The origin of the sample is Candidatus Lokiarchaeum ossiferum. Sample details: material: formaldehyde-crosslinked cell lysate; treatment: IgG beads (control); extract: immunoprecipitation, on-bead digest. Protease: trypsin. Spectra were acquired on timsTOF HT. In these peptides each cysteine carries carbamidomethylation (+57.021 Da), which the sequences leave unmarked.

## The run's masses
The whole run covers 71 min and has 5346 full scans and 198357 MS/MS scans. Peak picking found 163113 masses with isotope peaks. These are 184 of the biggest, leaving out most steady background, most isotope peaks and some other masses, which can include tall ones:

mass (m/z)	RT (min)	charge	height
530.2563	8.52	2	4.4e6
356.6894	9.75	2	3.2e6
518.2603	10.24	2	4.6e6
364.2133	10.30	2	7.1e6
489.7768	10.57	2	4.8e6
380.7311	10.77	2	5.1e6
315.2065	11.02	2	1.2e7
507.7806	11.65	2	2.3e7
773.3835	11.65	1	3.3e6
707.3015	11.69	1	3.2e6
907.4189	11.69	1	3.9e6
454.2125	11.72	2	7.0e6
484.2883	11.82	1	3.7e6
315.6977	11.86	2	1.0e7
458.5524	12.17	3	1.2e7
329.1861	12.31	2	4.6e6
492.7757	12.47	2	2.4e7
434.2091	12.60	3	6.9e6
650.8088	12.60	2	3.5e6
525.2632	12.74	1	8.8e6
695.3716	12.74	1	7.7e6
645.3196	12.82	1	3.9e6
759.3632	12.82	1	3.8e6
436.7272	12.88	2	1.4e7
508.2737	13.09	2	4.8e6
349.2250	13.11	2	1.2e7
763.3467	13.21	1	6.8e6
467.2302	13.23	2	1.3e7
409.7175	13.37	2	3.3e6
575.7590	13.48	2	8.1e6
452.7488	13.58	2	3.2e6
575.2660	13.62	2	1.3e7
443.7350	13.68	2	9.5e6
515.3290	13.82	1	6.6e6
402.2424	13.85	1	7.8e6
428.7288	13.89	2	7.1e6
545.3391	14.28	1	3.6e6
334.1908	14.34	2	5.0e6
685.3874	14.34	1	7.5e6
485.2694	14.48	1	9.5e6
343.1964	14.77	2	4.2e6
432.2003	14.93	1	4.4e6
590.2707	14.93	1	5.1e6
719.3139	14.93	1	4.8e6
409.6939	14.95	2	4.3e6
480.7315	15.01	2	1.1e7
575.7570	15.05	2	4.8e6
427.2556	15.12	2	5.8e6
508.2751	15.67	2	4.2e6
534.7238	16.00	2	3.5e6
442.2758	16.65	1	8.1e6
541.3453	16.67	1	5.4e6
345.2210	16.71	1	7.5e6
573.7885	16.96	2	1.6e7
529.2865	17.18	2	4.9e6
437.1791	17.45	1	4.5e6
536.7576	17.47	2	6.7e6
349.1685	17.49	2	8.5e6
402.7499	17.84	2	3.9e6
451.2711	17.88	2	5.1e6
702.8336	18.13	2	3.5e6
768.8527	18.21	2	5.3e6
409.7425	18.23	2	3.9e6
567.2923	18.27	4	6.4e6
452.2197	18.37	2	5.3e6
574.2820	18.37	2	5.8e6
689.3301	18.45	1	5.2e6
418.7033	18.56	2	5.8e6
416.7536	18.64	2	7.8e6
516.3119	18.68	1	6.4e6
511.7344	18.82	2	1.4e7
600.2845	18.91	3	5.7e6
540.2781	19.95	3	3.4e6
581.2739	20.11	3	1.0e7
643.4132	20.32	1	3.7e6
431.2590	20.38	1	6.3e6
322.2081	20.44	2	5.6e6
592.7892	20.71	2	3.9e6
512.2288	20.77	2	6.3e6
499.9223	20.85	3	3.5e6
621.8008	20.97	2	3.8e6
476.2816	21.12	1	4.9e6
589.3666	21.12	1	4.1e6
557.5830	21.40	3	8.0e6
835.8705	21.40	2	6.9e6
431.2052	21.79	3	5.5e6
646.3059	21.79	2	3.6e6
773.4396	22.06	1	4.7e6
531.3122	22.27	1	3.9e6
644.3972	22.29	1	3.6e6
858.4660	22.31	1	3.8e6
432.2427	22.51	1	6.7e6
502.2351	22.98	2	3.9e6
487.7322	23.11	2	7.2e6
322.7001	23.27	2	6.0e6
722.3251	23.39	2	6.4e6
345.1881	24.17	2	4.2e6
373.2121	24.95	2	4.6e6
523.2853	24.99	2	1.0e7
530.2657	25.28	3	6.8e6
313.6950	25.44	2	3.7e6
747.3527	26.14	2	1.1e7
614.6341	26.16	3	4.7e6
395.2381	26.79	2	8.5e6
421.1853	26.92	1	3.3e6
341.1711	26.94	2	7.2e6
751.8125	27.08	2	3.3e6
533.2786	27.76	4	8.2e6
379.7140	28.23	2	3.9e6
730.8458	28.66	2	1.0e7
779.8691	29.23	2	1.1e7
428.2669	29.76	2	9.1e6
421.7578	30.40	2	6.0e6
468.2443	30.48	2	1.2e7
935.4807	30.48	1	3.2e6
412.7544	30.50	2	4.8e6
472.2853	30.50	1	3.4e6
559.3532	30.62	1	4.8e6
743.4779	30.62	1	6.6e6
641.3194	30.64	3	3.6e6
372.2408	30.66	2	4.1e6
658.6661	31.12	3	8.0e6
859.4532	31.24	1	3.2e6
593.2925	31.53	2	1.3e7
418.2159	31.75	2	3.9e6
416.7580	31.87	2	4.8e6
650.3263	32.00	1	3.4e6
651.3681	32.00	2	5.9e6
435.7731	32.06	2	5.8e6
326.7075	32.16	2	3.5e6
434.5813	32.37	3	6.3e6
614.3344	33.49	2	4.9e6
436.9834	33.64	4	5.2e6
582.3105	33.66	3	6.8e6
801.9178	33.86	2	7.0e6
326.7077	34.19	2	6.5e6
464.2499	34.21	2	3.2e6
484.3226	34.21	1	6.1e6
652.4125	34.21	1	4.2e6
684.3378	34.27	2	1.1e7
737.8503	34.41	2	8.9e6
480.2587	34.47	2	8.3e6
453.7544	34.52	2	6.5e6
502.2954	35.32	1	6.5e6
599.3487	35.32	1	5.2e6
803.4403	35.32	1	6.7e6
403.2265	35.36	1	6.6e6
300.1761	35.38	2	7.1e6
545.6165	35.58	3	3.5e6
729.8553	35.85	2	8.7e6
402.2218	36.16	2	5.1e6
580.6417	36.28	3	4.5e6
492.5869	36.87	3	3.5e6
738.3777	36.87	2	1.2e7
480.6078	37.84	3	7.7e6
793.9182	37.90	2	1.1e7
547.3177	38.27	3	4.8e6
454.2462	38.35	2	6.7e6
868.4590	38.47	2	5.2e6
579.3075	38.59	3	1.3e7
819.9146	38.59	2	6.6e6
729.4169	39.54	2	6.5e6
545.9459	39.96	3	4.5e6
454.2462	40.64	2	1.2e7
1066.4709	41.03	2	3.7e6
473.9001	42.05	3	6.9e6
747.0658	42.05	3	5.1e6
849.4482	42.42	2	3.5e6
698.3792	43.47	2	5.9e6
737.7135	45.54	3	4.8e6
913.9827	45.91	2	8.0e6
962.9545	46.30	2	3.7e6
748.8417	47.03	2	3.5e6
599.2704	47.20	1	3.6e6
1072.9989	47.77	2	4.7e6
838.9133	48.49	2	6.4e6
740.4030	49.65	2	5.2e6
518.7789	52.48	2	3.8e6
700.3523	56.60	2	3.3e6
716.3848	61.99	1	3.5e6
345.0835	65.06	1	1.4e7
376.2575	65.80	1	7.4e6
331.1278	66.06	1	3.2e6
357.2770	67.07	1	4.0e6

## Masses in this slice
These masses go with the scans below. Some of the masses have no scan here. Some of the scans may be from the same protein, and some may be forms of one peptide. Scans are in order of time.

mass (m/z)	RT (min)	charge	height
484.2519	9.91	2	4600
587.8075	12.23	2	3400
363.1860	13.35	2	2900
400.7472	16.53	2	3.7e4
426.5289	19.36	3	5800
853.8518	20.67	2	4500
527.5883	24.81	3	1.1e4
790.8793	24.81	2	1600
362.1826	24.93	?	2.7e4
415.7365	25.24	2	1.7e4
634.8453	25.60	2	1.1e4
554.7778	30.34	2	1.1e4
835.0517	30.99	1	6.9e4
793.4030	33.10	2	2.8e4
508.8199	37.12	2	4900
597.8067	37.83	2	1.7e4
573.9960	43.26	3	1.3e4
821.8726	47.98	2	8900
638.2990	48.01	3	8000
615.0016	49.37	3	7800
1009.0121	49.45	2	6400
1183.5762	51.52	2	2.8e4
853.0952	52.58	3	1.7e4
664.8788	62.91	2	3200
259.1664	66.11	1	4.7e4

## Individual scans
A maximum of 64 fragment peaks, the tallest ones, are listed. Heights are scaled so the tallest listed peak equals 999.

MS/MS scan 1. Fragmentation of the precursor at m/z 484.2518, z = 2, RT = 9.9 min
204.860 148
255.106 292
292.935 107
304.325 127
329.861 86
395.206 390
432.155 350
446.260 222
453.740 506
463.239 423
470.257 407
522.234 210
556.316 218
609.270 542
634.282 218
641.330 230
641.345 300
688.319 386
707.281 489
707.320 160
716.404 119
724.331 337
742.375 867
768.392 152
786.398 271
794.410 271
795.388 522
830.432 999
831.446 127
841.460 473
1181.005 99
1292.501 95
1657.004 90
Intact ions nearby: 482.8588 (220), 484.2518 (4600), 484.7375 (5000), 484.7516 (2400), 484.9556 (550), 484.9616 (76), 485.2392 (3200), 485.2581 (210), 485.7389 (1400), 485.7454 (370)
Top hit: HNVGNTTPK
Confidence: 95%
Close rivals: none found
Source protein: Uncharacterized protein (NEF87_001313, A0ABY6HND5)
Matched peaks: 830.432 y8, 724.331 b7, 446.260 y4, 522.234 b5, 707.320 b7-NH3, 716.404 y7

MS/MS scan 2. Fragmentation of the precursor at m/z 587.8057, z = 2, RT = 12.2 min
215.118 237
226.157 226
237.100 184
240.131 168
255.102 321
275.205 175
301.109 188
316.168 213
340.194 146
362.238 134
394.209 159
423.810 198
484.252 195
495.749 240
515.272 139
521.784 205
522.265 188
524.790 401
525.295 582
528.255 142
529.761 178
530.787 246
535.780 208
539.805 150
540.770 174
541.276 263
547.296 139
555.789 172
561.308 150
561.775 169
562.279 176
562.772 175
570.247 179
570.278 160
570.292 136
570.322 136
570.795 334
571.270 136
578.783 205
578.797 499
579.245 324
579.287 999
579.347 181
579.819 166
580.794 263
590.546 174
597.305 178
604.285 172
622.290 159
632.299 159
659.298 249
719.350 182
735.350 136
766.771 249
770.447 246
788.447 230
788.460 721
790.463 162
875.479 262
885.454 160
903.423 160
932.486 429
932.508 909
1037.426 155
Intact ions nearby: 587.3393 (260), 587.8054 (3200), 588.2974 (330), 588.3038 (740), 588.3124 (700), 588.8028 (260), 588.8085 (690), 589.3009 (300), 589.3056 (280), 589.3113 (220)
Top hit: NQGSPIESSKK
Confidence: 99%
Close rivals: none found
Source protein: ATPase BadF/BadG/BcrA/BcrD type domain-containing protein (NEF87_002901, A0ABY6HSX5)
Matched peaks: 579.287 precursor-NH3(2+), 932.508 y9, 578.797 precursor-H2O(2+), 875.479 y8, 530.787 y10(2+), 770.447 y7-H2O, 215.118 a2, 788.447 y7, 521.784 y10-H2O(2+), 522.265 y10-NH3(2+), 597.305 b6, 275.205 y2, 362.238 y3

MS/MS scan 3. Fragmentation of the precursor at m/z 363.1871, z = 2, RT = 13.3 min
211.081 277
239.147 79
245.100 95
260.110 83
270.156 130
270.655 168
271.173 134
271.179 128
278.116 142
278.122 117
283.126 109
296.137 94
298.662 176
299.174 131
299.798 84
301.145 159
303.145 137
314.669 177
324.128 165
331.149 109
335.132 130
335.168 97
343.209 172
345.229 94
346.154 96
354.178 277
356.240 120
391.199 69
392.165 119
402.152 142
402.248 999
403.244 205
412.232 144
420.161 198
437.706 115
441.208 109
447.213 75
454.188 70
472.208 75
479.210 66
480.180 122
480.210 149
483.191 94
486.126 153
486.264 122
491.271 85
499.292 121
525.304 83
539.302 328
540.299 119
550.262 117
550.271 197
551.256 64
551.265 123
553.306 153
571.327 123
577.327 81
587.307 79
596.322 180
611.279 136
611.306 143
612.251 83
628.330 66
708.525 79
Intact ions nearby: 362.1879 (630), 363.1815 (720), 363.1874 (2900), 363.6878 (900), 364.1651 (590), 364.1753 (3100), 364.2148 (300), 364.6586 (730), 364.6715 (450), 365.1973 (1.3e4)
Top hit: EGHGGLR
Confidence: 95%
Close rivals: none found
Source protein: F420-non-reducing hydrogenase vhc subunit A (NEF87_001639, A0ABY6HPB6)
Matched peaks: 402.248 y4, 539.302 y5, 354.178 precursor-H2O(2+), 420.161 b5-H2O, 596.322 y6, 298.662 y6(2+), 324.128 b3, 270.156 y5(2+), 271.179 y2-NH3, 296.137 a3, 345.229 y3, 551.256 b6

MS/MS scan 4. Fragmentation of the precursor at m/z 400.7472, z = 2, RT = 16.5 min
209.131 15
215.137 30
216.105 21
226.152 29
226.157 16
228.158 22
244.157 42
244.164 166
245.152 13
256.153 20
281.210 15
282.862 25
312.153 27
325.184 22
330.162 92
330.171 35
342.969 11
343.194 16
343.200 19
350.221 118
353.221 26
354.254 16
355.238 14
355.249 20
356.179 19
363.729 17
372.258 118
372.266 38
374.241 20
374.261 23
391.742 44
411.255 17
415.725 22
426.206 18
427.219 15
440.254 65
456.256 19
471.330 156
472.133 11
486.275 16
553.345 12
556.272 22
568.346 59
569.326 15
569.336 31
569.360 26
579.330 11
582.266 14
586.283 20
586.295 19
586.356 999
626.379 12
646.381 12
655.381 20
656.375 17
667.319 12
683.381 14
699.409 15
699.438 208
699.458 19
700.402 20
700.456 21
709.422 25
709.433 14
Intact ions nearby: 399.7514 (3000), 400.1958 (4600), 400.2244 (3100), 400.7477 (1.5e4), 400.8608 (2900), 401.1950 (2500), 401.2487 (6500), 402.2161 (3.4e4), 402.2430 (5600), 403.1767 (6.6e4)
Top hit: TLDVKPK
Confidence: 99%
Close rivals: none found
Source protein: F420-non-reducing hydrogenase vhc subunit A (NEF87_001639, A0ABY6HPB6)
Matched peaks: 586.356 y5, 699.438 y6, 244.164 y2, 471.330 y4, 350.221 y6(2+), 372.258 y3, 330.162 b3, 568.346 y5-H2O, 391.742 precursor-H2O(2+), 215.137 b2, 226.152 y2-H2O, 312.153 b3-H2O, 343.194 DVK internal, 569.326 y5-NH3, 355.238 y3-NH3

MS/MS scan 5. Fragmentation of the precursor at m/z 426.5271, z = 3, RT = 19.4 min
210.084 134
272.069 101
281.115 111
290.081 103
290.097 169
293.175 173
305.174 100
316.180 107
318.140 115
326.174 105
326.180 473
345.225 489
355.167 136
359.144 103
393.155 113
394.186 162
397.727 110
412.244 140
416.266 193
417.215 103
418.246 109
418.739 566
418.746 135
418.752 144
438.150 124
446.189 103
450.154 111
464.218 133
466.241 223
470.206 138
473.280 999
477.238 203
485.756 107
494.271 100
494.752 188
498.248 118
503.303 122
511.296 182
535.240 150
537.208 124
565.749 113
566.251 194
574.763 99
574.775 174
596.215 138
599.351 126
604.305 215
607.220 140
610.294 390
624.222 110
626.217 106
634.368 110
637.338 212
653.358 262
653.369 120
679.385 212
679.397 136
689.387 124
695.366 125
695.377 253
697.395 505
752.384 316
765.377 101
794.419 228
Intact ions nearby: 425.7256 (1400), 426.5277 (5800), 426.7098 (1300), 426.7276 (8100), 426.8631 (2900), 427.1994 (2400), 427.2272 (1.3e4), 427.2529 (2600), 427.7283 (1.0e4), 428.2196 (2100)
Top hit: ECGHGTYGAGLR
Confidence: 99%
Close rivals: none found
Source protein: Large ribosomal subunit protein eL42 (rpl44e, A0ABY6HP30)
Matched peaks: 473.280 y5, 345.225 y3, 794.419 y8, 466.241 y9(2+), 566.251 y11-NH3(2+), 416.266 y4, 494.752 y10(2+), 624.222 b6-H2O, 290.081 b2, 272.069 b2-H2O, 574.763 y11(2+)

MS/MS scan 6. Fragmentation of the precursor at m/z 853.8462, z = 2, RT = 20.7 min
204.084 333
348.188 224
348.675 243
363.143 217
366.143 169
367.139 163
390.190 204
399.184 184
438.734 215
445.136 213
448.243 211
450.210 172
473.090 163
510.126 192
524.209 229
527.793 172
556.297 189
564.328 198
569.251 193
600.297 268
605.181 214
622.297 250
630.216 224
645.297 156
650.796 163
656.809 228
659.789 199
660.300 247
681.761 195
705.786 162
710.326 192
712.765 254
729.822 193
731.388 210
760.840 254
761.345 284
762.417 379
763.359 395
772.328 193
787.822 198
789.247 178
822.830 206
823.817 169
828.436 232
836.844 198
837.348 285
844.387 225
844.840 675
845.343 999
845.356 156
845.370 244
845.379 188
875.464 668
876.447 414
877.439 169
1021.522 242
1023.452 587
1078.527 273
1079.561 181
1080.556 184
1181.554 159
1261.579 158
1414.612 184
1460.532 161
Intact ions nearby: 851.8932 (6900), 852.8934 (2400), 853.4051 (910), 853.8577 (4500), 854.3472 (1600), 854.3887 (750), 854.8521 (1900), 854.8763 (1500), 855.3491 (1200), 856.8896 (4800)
Top hit: ECEDANCPYHGNIK
Confidence: 60%
Close rivals: something else 40%
Source protein: Small ribosomal subunit protein uS17 (rps17, A0ABY6HUU1), if the peptide is right
Matched peaks: 845.343 precursor-NH3(2+), 844.840 precursor-H2O(2+), 828.436 y7, 630.216 b10-NH3(2+), 605.181 b5, 731.388 y6

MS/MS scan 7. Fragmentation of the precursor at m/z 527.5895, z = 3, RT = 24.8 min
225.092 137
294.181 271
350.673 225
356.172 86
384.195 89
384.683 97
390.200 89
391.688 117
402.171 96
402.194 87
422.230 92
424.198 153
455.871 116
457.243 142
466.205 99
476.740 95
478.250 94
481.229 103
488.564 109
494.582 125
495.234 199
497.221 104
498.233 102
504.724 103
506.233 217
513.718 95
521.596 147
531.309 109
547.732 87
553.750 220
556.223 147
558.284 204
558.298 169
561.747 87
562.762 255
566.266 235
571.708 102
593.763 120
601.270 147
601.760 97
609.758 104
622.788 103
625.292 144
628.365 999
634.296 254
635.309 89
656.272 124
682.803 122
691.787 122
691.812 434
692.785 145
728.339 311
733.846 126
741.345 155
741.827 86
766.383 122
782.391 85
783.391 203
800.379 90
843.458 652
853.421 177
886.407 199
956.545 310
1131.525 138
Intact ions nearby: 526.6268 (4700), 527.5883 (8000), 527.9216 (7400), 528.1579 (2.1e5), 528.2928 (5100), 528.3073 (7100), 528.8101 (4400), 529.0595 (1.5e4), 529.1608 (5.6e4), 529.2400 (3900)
Top hit: VVDHNYASHTYFK
Confidence: 99%
Close rivals: none found
Source protein: F420-non-reducing hydrogenase vhc subunit A (NEF87_001639, A0ABY6HPB6)
Matched peaks: 691.812 y11(2+), 728.339 b6, 294.181 y2, 562.762 b10(2+), 634.296 y10(2+), 553.750 b10-H2O(2+), 886.407 b8, 853.421 y7, 558.298 y4, 741.345 y12(2+), 625.292 y10-H2O(2+), 457.243 y3, 682.803 y11-H2O(2+), 391.688 y6(2+), 466.205 VDHN internal, 782.391 y6

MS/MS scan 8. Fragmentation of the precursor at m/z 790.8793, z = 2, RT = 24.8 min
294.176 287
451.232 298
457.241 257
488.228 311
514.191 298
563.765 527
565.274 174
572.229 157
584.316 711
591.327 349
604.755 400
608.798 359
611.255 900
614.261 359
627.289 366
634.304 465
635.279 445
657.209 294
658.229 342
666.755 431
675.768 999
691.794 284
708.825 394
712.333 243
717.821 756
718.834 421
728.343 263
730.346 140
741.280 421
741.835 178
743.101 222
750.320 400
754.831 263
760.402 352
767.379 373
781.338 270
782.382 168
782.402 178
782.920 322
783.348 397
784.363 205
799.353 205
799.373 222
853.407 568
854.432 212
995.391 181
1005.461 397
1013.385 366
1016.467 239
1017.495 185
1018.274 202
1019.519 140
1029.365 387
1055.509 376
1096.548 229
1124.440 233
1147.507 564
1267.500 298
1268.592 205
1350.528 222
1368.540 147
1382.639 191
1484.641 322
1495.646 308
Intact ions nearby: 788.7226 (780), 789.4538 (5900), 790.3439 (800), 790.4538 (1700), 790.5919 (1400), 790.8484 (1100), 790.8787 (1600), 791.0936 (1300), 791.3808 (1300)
The same neutral mass as scan 7, at another charge and at about the same time. Shared peaks include scan 7's b6, y2, y3, y6, y7 and y10(2+).
Top hit: VVDHNYASHTYFK
Confidence: 99%
Close rivals: none found
Source protein: F420-non-reducing hydrogenase vhc subunit A (NEF87_001639, A0ABY6HPB6)
Matched peaks: 717.821 b12(2+), 853.407 y7, 634.304 y10(2+), 635.279 b11-H2O(2+), 1005.461 b9-H2O, 708.825 b12-H2O(2+), 451.232 b4, 294.176 y2, 728.343 b6, 457.241 y3, 1016.467 y8, 799.373 b7, 1382.639 y11, 565.274 b5, 782.382 y6

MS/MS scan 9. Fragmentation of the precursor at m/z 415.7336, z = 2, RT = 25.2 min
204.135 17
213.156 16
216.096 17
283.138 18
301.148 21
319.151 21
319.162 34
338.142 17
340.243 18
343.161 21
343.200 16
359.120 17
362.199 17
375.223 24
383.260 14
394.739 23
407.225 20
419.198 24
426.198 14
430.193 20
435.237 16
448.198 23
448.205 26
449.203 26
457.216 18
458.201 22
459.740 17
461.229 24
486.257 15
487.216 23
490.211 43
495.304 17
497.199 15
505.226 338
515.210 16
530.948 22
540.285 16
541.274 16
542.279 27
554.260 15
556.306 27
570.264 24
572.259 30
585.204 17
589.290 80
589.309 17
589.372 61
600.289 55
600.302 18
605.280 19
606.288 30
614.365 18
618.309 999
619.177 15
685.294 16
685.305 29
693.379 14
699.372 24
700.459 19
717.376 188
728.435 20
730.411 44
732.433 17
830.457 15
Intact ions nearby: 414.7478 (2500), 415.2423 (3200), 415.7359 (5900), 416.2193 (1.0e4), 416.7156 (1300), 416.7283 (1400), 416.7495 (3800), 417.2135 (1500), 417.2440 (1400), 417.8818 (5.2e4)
Top hit: LVLGEDGK
Confidence: 99%
Close rivals: none found
Source protein: F420-non-reducing hydrogenase vhc subunit A (NEF87_001639, A0ABY6HPB6)
Matched peaks: 618.309 y6, 505.226 y5, 717.376 y7, 319.162 y3, 448.205 y4, 699.372 y7-H2O, 487.216 y5-H2O, 301.148 y3-H2O, 430.193 y4-H2O, 407.225 precursor-NH3(2+), 600.302 y6-H2O, 216.096 y4-NH3(2+), 359.120 GEDG internal, 204.135 y2, 213.156 b2, 830.457 precursor, 383.260 b4

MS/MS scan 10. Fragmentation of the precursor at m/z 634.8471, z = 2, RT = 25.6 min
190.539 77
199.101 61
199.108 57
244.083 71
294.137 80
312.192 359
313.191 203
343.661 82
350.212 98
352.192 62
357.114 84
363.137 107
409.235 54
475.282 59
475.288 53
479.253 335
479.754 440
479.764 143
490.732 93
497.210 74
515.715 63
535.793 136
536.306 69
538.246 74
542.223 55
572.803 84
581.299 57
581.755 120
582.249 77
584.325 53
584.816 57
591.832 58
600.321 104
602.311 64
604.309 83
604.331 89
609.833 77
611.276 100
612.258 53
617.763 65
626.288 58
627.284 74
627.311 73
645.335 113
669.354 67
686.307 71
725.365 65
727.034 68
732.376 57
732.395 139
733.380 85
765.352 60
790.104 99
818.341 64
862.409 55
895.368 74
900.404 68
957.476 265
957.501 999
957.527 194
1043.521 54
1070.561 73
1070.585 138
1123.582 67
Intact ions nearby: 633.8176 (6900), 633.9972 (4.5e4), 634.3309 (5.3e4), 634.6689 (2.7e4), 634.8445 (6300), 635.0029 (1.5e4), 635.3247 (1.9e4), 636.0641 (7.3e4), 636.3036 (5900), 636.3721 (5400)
Top hit: TPIPQQEQISK
Confidence: 99%
Close rivals: none found
Source protein: Metal-dependent carboxypeptidase (NEF87_003064, A0ABY6HTE0)
Matched peaks: 957.501 y8, 312.192 b3, 479.253 y8(2+), 732.395 y6, 1070.585 y9, 535.793 y9(2+), 611.276 PQQEQ internal, 604.331 y5, 199.108 b2, 475.288 y4, 584.325 y10(2+)

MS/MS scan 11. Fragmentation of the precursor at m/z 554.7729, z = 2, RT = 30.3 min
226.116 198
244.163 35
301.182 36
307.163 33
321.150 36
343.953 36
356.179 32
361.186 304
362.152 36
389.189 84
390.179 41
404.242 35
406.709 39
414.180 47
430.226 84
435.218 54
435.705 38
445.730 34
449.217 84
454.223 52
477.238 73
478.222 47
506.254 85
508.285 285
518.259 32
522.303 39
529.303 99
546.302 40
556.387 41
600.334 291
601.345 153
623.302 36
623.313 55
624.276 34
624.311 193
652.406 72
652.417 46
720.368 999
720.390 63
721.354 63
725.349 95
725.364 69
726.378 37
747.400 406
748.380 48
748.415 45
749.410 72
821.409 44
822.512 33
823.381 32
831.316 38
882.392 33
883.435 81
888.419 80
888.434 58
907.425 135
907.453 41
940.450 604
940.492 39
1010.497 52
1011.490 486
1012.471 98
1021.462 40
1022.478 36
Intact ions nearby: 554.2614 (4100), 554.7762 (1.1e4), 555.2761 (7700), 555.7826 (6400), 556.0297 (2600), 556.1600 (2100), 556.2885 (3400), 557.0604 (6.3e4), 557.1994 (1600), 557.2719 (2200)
Top hit: PAGYPDGIYR
Confidence: 99%
Close rivals: none found
Source protein: F420-non-reducing hydrogenase vhc subunit A (NEF87_001639, A0ABY6HPB6)
Matched peaks: 720.368 y6, 940.450 y8, 1011.490 y9, 361.186 a4, 508.285 y4, 226.116 b3, 506.254 y9(2+), 389.189 b4, 883.435 y7, 623.313 y5, 321.150 y2-NH3

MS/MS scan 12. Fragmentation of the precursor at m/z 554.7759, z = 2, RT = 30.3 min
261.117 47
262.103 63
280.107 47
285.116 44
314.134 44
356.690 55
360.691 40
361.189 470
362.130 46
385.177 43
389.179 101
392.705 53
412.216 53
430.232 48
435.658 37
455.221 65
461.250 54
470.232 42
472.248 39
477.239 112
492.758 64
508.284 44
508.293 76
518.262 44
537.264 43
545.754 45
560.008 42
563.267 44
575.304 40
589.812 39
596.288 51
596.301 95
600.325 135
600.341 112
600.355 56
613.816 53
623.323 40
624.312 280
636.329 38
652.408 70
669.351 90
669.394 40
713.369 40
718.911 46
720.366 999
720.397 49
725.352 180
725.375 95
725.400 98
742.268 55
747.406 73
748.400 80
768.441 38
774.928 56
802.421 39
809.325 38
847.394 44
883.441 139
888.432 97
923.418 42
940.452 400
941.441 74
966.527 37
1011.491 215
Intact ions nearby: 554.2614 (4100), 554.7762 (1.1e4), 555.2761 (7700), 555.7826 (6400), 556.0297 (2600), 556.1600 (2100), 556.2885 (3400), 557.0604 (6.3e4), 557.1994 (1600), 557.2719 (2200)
The same precursor as scan 11 and at about the same time. The peaks in common include that scan's b4, y4, y5, y6, y7, y8 and y9.
Top hit: PAGYPDGIYR
Confidence: 99%
Close rivals: none found
Source protein: F420-non-reducing hydrogenase vhc subunit A (NEF87_001639, A0ABY6HPB6)
Matched peaks: 720.366 y6, 361.189 a4, 940.452 y8, 1011.491 y9, 883.441 y7, 389.179 b4, 508.284 y4, 923.418 y8-NH3, 360.691 y6(2+), 623.323 y5

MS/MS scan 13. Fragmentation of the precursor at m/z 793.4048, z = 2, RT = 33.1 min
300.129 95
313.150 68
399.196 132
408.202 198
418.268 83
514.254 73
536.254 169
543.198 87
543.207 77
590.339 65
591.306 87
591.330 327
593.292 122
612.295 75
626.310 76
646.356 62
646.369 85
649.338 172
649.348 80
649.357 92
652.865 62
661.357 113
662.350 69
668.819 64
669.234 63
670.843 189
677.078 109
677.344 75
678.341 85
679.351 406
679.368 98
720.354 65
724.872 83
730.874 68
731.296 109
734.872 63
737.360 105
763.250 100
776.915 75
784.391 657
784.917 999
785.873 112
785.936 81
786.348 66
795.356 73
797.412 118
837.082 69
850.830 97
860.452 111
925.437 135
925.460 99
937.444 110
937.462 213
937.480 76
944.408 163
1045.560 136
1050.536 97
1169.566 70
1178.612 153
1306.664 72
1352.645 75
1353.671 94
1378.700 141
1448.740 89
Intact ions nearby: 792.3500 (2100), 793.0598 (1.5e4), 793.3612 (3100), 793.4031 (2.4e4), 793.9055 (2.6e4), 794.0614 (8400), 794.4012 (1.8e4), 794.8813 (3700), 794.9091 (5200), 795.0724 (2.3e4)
Top hit: HAAQQIFEQDALSK
Confidence: 99%
Close rivals: none found
Source protein: F420-non-reducing hydrogenase vhc subunit A (NEF87_001639, A0ABY6HPB6)
Matched peaks: 784.391 precursor-H2O(2+), 937.462 y8, 408.202 b4, 649.338 b6, 536.254 b5, 1178.612 y10, 399.196 AAQQ internal, 661.357 y6, 925.460 b8, 1050.536 y9, 1448.740 y13, 418.268 y4, 724.872 y13(2+), 1352.645 b12, 1306.664 y11, 720.354 b13(2+)

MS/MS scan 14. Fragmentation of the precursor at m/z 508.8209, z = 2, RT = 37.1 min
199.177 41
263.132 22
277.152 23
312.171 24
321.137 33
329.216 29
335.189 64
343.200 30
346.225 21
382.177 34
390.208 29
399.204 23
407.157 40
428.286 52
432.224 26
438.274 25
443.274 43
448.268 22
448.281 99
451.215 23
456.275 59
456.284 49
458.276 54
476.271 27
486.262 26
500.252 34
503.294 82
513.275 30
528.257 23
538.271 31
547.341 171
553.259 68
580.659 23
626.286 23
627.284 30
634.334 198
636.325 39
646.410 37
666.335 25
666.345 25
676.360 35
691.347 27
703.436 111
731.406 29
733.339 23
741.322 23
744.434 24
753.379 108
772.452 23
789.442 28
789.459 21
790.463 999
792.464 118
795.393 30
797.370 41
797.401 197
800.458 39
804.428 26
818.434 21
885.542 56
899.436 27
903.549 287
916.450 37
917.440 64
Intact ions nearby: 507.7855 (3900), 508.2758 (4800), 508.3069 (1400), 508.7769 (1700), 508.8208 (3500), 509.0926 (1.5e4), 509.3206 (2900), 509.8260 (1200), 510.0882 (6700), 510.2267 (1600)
Top hit: ILSGVVISTK
Confidence: 99%
Close rivals: none found
Source protein: Small ribosomal subunit protein uS17 (rps17, A0ABY6HUU1)
Matched peaks: 790.463 y8, 903.549 y9, 547.341 y5, 703.436 y7, 448.281 y4, 335.189 y3, 885.542 y9-H2O, 443.274 y9-H2O(2+), 199.177 a2, 646.410 y6, 772.452 y8-H2O

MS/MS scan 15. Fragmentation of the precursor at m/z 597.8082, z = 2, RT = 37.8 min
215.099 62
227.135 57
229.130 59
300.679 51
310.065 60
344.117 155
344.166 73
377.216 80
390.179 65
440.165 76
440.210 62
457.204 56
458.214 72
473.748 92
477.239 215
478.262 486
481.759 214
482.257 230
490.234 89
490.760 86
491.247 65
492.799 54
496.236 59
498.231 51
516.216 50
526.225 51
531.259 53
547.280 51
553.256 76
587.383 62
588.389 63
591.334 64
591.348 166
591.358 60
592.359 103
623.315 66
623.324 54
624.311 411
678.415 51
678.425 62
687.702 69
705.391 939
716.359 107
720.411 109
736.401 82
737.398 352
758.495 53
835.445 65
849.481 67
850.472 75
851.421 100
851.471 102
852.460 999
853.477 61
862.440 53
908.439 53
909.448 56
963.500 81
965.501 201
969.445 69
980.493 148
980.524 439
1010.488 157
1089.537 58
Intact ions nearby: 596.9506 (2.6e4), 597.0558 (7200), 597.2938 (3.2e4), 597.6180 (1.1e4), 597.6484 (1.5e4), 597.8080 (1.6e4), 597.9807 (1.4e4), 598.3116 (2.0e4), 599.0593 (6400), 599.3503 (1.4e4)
Top hit: DVQFNITTTR
Confidence: 99%
Close rivals: none found
Source protein: F420-non-reducing hydrogenase vhc subunit A (NEF87_001639, A0ABY6HPB6)
Matched peaks: 852.460 y7, 705.391 y6, 478.262 y4, 980.524 y8, 482.257 y8-NH3(2+), 481.759 y8-H2O(2+), 591.348 y5, 490.234 b4, 490.760 y8(2+), 963.500 y8-NH3, 377.216 y3, 835.445 y7-NH3, 390.179 QFN internal, 215.099 b2

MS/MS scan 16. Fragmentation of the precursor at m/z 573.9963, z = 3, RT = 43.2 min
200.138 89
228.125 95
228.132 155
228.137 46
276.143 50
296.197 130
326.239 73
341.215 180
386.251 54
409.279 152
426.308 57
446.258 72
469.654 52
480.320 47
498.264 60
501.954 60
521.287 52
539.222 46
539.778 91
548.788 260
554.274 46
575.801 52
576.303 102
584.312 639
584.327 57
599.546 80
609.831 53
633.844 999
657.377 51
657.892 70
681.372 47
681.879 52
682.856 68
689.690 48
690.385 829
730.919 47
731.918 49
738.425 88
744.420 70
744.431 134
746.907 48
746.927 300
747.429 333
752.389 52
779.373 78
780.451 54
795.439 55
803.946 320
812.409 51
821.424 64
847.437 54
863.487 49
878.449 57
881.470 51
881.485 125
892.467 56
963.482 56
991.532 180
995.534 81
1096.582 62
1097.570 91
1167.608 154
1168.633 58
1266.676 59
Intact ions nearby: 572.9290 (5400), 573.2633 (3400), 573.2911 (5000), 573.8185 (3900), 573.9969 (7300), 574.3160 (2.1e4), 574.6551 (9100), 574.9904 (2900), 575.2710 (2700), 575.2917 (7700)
Top hit: LNIIVATNHNIAGIEK
Confidence: 99%
Close rivals: none found
Source protein: F420-non-reducing hydrogenase vhc subunit A (NEF87_001639, A0ABY6HPB6)
Matched peaks: 633.844 y12(2+), 690.385 y13(2+), 584.312 y11(2+), 747.429 y14(2+)+i, 803.946 y15(2+), 746.927 y14(2+), 548.788 y10(2+), 341.215 b3, 228.132 b2, 1167.608 y11, 881.485 y8, 539.778 y10-H2O(2+), 200.138 a2, 738.425 y14-NH3(2+), 995.534 y9, 446.258 y4, 744.420 y7, 1096.582 y10, 498.264 y9(2+), 1266.676 y12, 795.439 y15-NH3(2+), 575.801 y11-NH3(2+), 681.879 y13-NH3(2+), 657.377 b13-H2O(2+), 863.487 y8-H2O, 681.372 y13-H2O(2+)

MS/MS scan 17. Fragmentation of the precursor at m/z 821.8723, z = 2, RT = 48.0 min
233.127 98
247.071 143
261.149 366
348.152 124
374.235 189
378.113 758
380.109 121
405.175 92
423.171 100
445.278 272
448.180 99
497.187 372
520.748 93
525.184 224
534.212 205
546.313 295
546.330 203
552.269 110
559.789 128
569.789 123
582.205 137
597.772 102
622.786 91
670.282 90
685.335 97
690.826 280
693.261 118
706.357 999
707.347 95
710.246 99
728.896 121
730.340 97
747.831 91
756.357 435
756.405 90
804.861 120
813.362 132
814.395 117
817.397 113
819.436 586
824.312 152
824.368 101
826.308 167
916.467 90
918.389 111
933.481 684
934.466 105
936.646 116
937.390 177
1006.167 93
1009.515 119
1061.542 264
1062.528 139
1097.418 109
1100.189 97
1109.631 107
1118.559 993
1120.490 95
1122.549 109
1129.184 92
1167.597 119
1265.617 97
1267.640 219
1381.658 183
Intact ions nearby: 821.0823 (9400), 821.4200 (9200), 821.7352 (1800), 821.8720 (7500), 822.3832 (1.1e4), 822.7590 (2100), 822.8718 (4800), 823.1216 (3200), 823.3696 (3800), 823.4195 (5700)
Top hit: MMDFGQNICTAIGGK
Confidence: 99%
Close rivals: none found
Source protein: F420-non-reducing hydrogenase vhc subunit A (NEF87_001639, A0ABY6HPB6)
Matched peaks: 706.357 y7, 1118.559 y11, 378.113 b3, 933.481 y9, 819.436 y8, 756.357 y14(2+), 497.187 a4, 690.826 y13(2+), 445.278 y5, 1061.542 y10, 525.184 b4, 546.330 y6, 374.235 y4, 937.390 b8, 824.312 b7, 582.205 b5, 813.362 precursor-NH3(2+), 559.789 y11(2+), 1097.418 b9, 448.180 DFGQ internal, 1265.617 y12, 747.831 y14-NH3(2+), 916.467 y9-NH3

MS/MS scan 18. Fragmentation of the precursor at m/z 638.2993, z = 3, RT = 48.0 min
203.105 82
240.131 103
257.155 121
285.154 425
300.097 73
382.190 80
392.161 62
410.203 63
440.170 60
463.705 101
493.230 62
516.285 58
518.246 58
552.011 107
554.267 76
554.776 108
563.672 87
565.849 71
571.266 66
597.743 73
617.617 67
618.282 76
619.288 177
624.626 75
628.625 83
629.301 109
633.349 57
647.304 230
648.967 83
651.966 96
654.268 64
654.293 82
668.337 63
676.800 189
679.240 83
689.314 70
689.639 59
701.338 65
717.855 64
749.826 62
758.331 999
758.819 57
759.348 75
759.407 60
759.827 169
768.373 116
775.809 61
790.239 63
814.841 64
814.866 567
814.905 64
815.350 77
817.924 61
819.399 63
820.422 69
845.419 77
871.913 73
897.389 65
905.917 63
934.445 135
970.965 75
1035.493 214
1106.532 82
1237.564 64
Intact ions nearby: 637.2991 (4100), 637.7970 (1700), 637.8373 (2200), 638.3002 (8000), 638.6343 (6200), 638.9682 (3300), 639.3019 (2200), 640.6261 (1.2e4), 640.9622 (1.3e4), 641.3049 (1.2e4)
Top hit: GNLIYDMATDADGICRK
Confidence: 99%
Close rivals: none found
Source protein: F420-non-reducing hydrogenase vhc subunit A (NEF87_001639, A0ABY6HPB6)
Matched peaks: 758.331 y13(2+), 814.866 y14(2+), 285.154 b3, 1035.493 y9, 676.800 y12(2+), 619.288 y11(2+), 934.445 y8, 1106.532 y10, 1237.564 y11, 410.203 y7(2+), 819.399 y7, 749.826 y13-NH3(2+), 518.246 y9(2+), 633.349 y5

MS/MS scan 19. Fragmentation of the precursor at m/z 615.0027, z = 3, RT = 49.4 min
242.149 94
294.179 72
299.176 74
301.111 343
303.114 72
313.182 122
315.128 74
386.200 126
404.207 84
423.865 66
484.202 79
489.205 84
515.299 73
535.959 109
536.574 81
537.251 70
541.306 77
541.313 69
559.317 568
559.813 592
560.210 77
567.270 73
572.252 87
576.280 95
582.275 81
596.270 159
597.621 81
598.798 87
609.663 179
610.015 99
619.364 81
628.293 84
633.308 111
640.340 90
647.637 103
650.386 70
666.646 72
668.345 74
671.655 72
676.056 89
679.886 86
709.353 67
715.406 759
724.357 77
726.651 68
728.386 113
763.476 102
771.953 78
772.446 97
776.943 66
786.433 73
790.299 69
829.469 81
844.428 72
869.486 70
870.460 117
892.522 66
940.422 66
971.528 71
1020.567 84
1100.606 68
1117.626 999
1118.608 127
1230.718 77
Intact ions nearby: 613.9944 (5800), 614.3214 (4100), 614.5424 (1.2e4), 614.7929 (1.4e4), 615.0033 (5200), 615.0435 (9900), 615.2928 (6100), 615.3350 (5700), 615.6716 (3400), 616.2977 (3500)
Top hit: DANIAQIPEQLEFVKK
Confidence: 99%
Close rivals: none found
Source protein: F420-non-reducing hydrogenase vhc subunit A (NEF87_001639, A0ABY6HPB6)
Matched peaks: 1117.626 y9, 715.406 y12(2+), 559.317 y9(2+), 301.111 b3, 596.270 b6-NH3, 763.476 y6, 242.149 QI internal, 679.886 y11(2+), 1020.567 y8, 771.953 y13(2+), 1230.718 y10, 650.386 y5, 1100.606 y9-NH3, 709.353 b7-NH3

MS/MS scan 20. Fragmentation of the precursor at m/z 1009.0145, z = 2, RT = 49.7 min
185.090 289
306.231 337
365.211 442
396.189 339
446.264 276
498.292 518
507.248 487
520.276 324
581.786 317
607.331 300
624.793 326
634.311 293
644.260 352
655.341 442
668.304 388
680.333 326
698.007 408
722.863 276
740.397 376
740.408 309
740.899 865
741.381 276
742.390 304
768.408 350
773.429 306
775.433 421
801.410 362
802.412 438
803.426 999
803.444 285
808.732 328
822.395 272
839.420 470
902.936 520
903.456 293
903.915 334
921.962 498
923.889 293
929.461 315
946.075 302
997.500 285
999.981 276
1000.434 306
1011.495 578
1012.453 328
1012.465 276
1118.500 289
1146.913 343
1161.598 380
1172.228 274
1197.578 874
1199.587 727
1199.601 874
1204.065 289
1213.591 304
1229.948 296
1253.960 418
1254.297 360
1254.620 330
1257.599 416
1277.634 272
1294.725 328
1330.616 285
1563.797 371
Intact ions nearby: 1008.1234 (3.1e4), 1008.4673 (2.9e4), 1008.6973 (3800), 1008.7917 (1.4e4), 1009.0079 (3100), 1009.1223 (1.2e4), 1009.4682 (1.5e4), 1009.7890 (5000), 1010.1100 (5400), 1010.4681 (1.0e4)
Top hit: IVHDIYDGDIIFVSPEGK
Confidence: 60%
Close rivals: something else 40%
Source protein: F420-non-reducing hydrogenase vhc subunit A (NEF87_001639, A0ABY6HPB6), if the peptide is right
Matched peaks: 902.936 y16(2+), 1161.598 y11, 1254.620 b11, 741.381 b6

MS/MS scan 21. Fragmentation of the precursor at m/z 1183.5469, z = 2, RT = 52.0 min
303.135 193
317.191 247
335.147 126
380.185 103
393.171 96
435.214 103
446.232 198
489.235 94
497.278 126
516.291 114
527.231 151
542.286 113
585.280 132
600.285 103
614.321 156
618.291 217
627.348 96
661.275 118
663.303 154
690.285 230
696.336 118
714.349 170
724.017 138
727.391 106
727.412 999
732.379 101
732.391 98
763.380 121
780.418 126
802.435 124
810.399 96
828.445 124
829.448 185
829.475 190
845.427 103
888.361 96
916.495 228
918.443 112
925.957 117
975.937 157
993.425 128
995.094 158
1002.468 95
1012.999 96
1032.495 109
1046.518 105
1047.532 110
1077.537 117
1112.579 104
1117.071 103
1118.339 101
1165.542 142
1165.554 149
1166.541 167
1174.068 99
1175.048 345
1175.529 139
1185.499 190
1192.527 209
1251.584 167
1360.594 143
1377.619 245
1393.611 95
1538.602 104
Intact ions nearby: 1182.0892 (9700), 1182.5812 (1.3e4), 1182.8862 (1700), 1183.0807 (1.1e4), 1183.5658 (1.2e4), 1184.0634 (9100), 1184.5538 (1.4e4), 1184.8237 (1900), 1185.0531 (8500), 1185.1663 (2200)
Top hit: TNSLAMLNACDEMSTPLAEAAR
Confidence: 90%
Close rivals: none found
Source protein: F420-non-reducing hydrogenase vhc subunit A (NEF87_001639, A0ABY6HPB6)
Matched peaks: 727.412 y7, 1175.048 precursor-NH3(2+), 317.191 y3, 618.291 b6, 446.232 y4, 303.135 b3, 714.349 b7-NH3, 975.937 y18(2+), 828.445 y8, 1032.495 y19(2+), 1046.518 y10, 1538.602 b14, 600.285 b6-H2O, 845.427 b8

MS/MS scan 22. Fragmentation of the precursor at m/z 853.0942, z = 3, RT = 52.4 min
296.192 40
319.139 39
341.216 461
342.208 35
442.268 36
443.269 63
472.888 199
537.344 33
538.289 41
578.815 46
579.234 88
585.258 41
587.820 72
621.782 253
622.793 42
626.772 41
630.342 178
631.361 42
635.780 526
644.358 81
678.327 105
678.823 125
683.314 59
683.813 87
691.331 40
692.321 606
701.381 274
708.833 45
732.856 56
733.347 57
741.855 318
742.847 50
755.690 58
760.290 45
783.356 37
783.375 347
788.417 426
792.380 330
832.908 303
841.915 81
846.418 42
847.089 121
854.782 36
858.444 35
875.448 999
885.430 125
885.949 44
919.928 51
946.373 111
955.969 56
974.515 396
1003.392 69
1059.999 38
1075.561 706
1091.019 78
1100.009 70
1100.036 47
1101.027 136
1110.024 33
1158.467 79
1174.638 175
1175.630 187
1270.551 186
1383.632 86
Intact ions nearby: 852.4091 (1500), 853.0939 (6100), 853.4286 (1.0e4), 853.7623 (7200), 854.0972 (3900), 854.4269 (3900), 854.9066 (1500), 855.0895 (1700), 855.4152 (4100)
Top hit: no confident match

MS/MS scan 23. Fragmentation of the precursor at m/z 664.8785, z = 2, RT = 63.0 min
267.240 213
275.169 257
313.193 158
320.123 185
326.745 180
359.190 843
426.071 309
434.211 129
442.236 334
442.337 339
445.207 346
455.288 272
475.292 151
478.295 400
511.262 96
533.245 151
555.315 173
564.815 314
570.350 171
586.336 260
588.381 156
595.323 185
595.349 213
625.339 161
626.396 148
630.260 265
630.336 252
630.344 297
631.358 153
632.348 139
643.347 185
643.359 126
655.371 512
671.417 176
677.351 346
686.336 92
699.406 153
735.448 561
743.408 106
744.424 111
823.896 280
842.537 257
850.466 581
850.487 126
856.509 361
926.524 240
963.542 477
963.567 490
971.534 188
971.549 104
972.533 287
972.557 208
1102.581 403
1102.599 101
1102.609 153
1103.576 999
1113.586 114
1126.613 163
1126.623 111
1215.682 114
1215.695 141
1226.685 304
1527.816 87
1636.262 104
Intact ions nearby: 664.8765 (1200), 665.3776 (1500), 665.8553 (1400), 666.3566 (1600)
Top hit: LLMDLLGLTPDK
Confidence: 99%
Close rivals: none found
Source protein: Metal-dependent carboxypeptidase (NEF87_003064, A0ABY6HTE0)
Matched peaks: 359.190 y3, 1102.581 y10, 856.509 y8, 630.344 y6, 971.534 y9, 671.417 a6, 555.315 y5-H2O, 699.406 b6

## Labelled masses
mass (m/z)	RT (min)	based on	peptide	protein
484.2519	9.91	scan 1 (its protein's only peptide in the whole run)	HNVGNTTPK	Uncharacterized protein (A0ABY6HND5) (rests on one peptide)
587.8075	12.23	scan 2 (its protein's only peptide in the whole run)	NQGSPIESSKK	ATPase BadF/BadG/BcrA/BcrD type domain-containing protein (A0ABY6HSX5) (rests on one peptide)
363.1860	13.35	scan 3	EGHGGLR	F420-non-reducing hydrogenase vhc subunit A (A0ABY6HPB6)
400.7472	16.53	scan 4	TLDVKPK	F420-non-reducing hydrogenase vhc subunit A (A0ABY6HPB6)
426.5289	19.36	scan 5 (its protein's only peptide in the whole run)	ECGHGTYGAGLR	rpl44e (rests on one peptide)
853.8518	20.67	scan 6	ECEDANCPYHGNIK (uncertain)	rps17, if the peptide is right
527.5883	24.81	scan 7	VVDHNYASHTYFK	F420-non-reducing hydrogenase vhc subunit A (A0ABY6HPB6)
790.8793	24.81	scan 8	VVDHNYASHTYFK	F420-non-reducing hydrogenase vhc subunit A (A0ABY6HPB6)
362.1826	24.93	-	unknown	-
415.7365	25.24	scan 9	LVLGEDGK	F420-non-reducing hydrogenase vhc subunit A (A0ABY6HPB6)
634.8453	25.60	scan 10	TPIPQQEQISK	Metal-dependent carboxypeptidase (A0ABY6HTE0)
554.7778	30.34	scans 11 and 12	PAGYPDGIYR	F420-non-reducing hydrogenase vhc subunit A (A0ABY6HPB6)
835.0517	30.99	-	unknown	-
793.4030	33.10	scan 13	HAAQQIFEQDALSK	F420-non-reducing hydrogenase vhc subunit A (A0ABY6HPB6)
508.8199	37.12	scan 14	ILSGVVISTK	rps17
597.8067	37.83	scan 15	DVQFNITTTR	F420-non-reducing hydrogenase vhc subunit A (A0ABY6HPB6)
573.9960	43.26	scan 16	LNIIVATNHNIAGIEK	F420-non-reducing hydrogenase vhc subunit A (A0ABY6HPB6)
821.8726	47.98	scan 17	MMDFGQNICTAIGGK	F420-non-reducing hydrogenase vhc subunit A (A0ABY6HPB6)
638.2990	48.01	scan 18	GNLIYDMATDADGICRK	F420-non-reducing hydrogenase vhc subunit A (A0ABY6HPB6)
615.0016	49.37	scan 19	DANIAQIPEQLEFVKK	F420-non-reducing hydrogenase vhc subunit A (A0ABY6HPB6)
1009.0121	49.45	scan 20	IVHDIYDGDIIFVSPEGK (uncertain)	F420-non-reducing hydrogenase vhc subunit A (A0ABY6HPB6), if the peptide is right
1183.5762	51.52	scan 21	TNSLAMLNACDEMSTPLAEAAR	F420-non-reducing hydrogenase vhc subunit A (A0ABY6HPB6)
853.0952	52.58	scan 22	unknown	-
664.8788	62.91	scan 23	LLMDLLGLTPDK	Metal-dependent carboxypeptidase (A0ABY6HTE0)
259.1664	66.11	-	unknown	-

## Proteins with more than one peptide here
- Scans 3, 4, 7, 8, 9, 11, 12, 13, 15, 16, 17, 18, 19 and 21: 12 peptides of F420-non-reducing hydrogenase vhc subunit A (NEF87_001639, A0ABY6HPB6). These scans cover residues 16-30, 34-43, 150-164, 186-201, 272-316, 368-374, 387-419 and 423-436 of its 445 residues. Scan 20 may belong here too.
- Scans 10 and 23: 2 peptides of Metal-dependent carboxypeptidase (NEF87_003064, A0ABY6HTE0). These scans cover residues 202-224 of its 497 residues.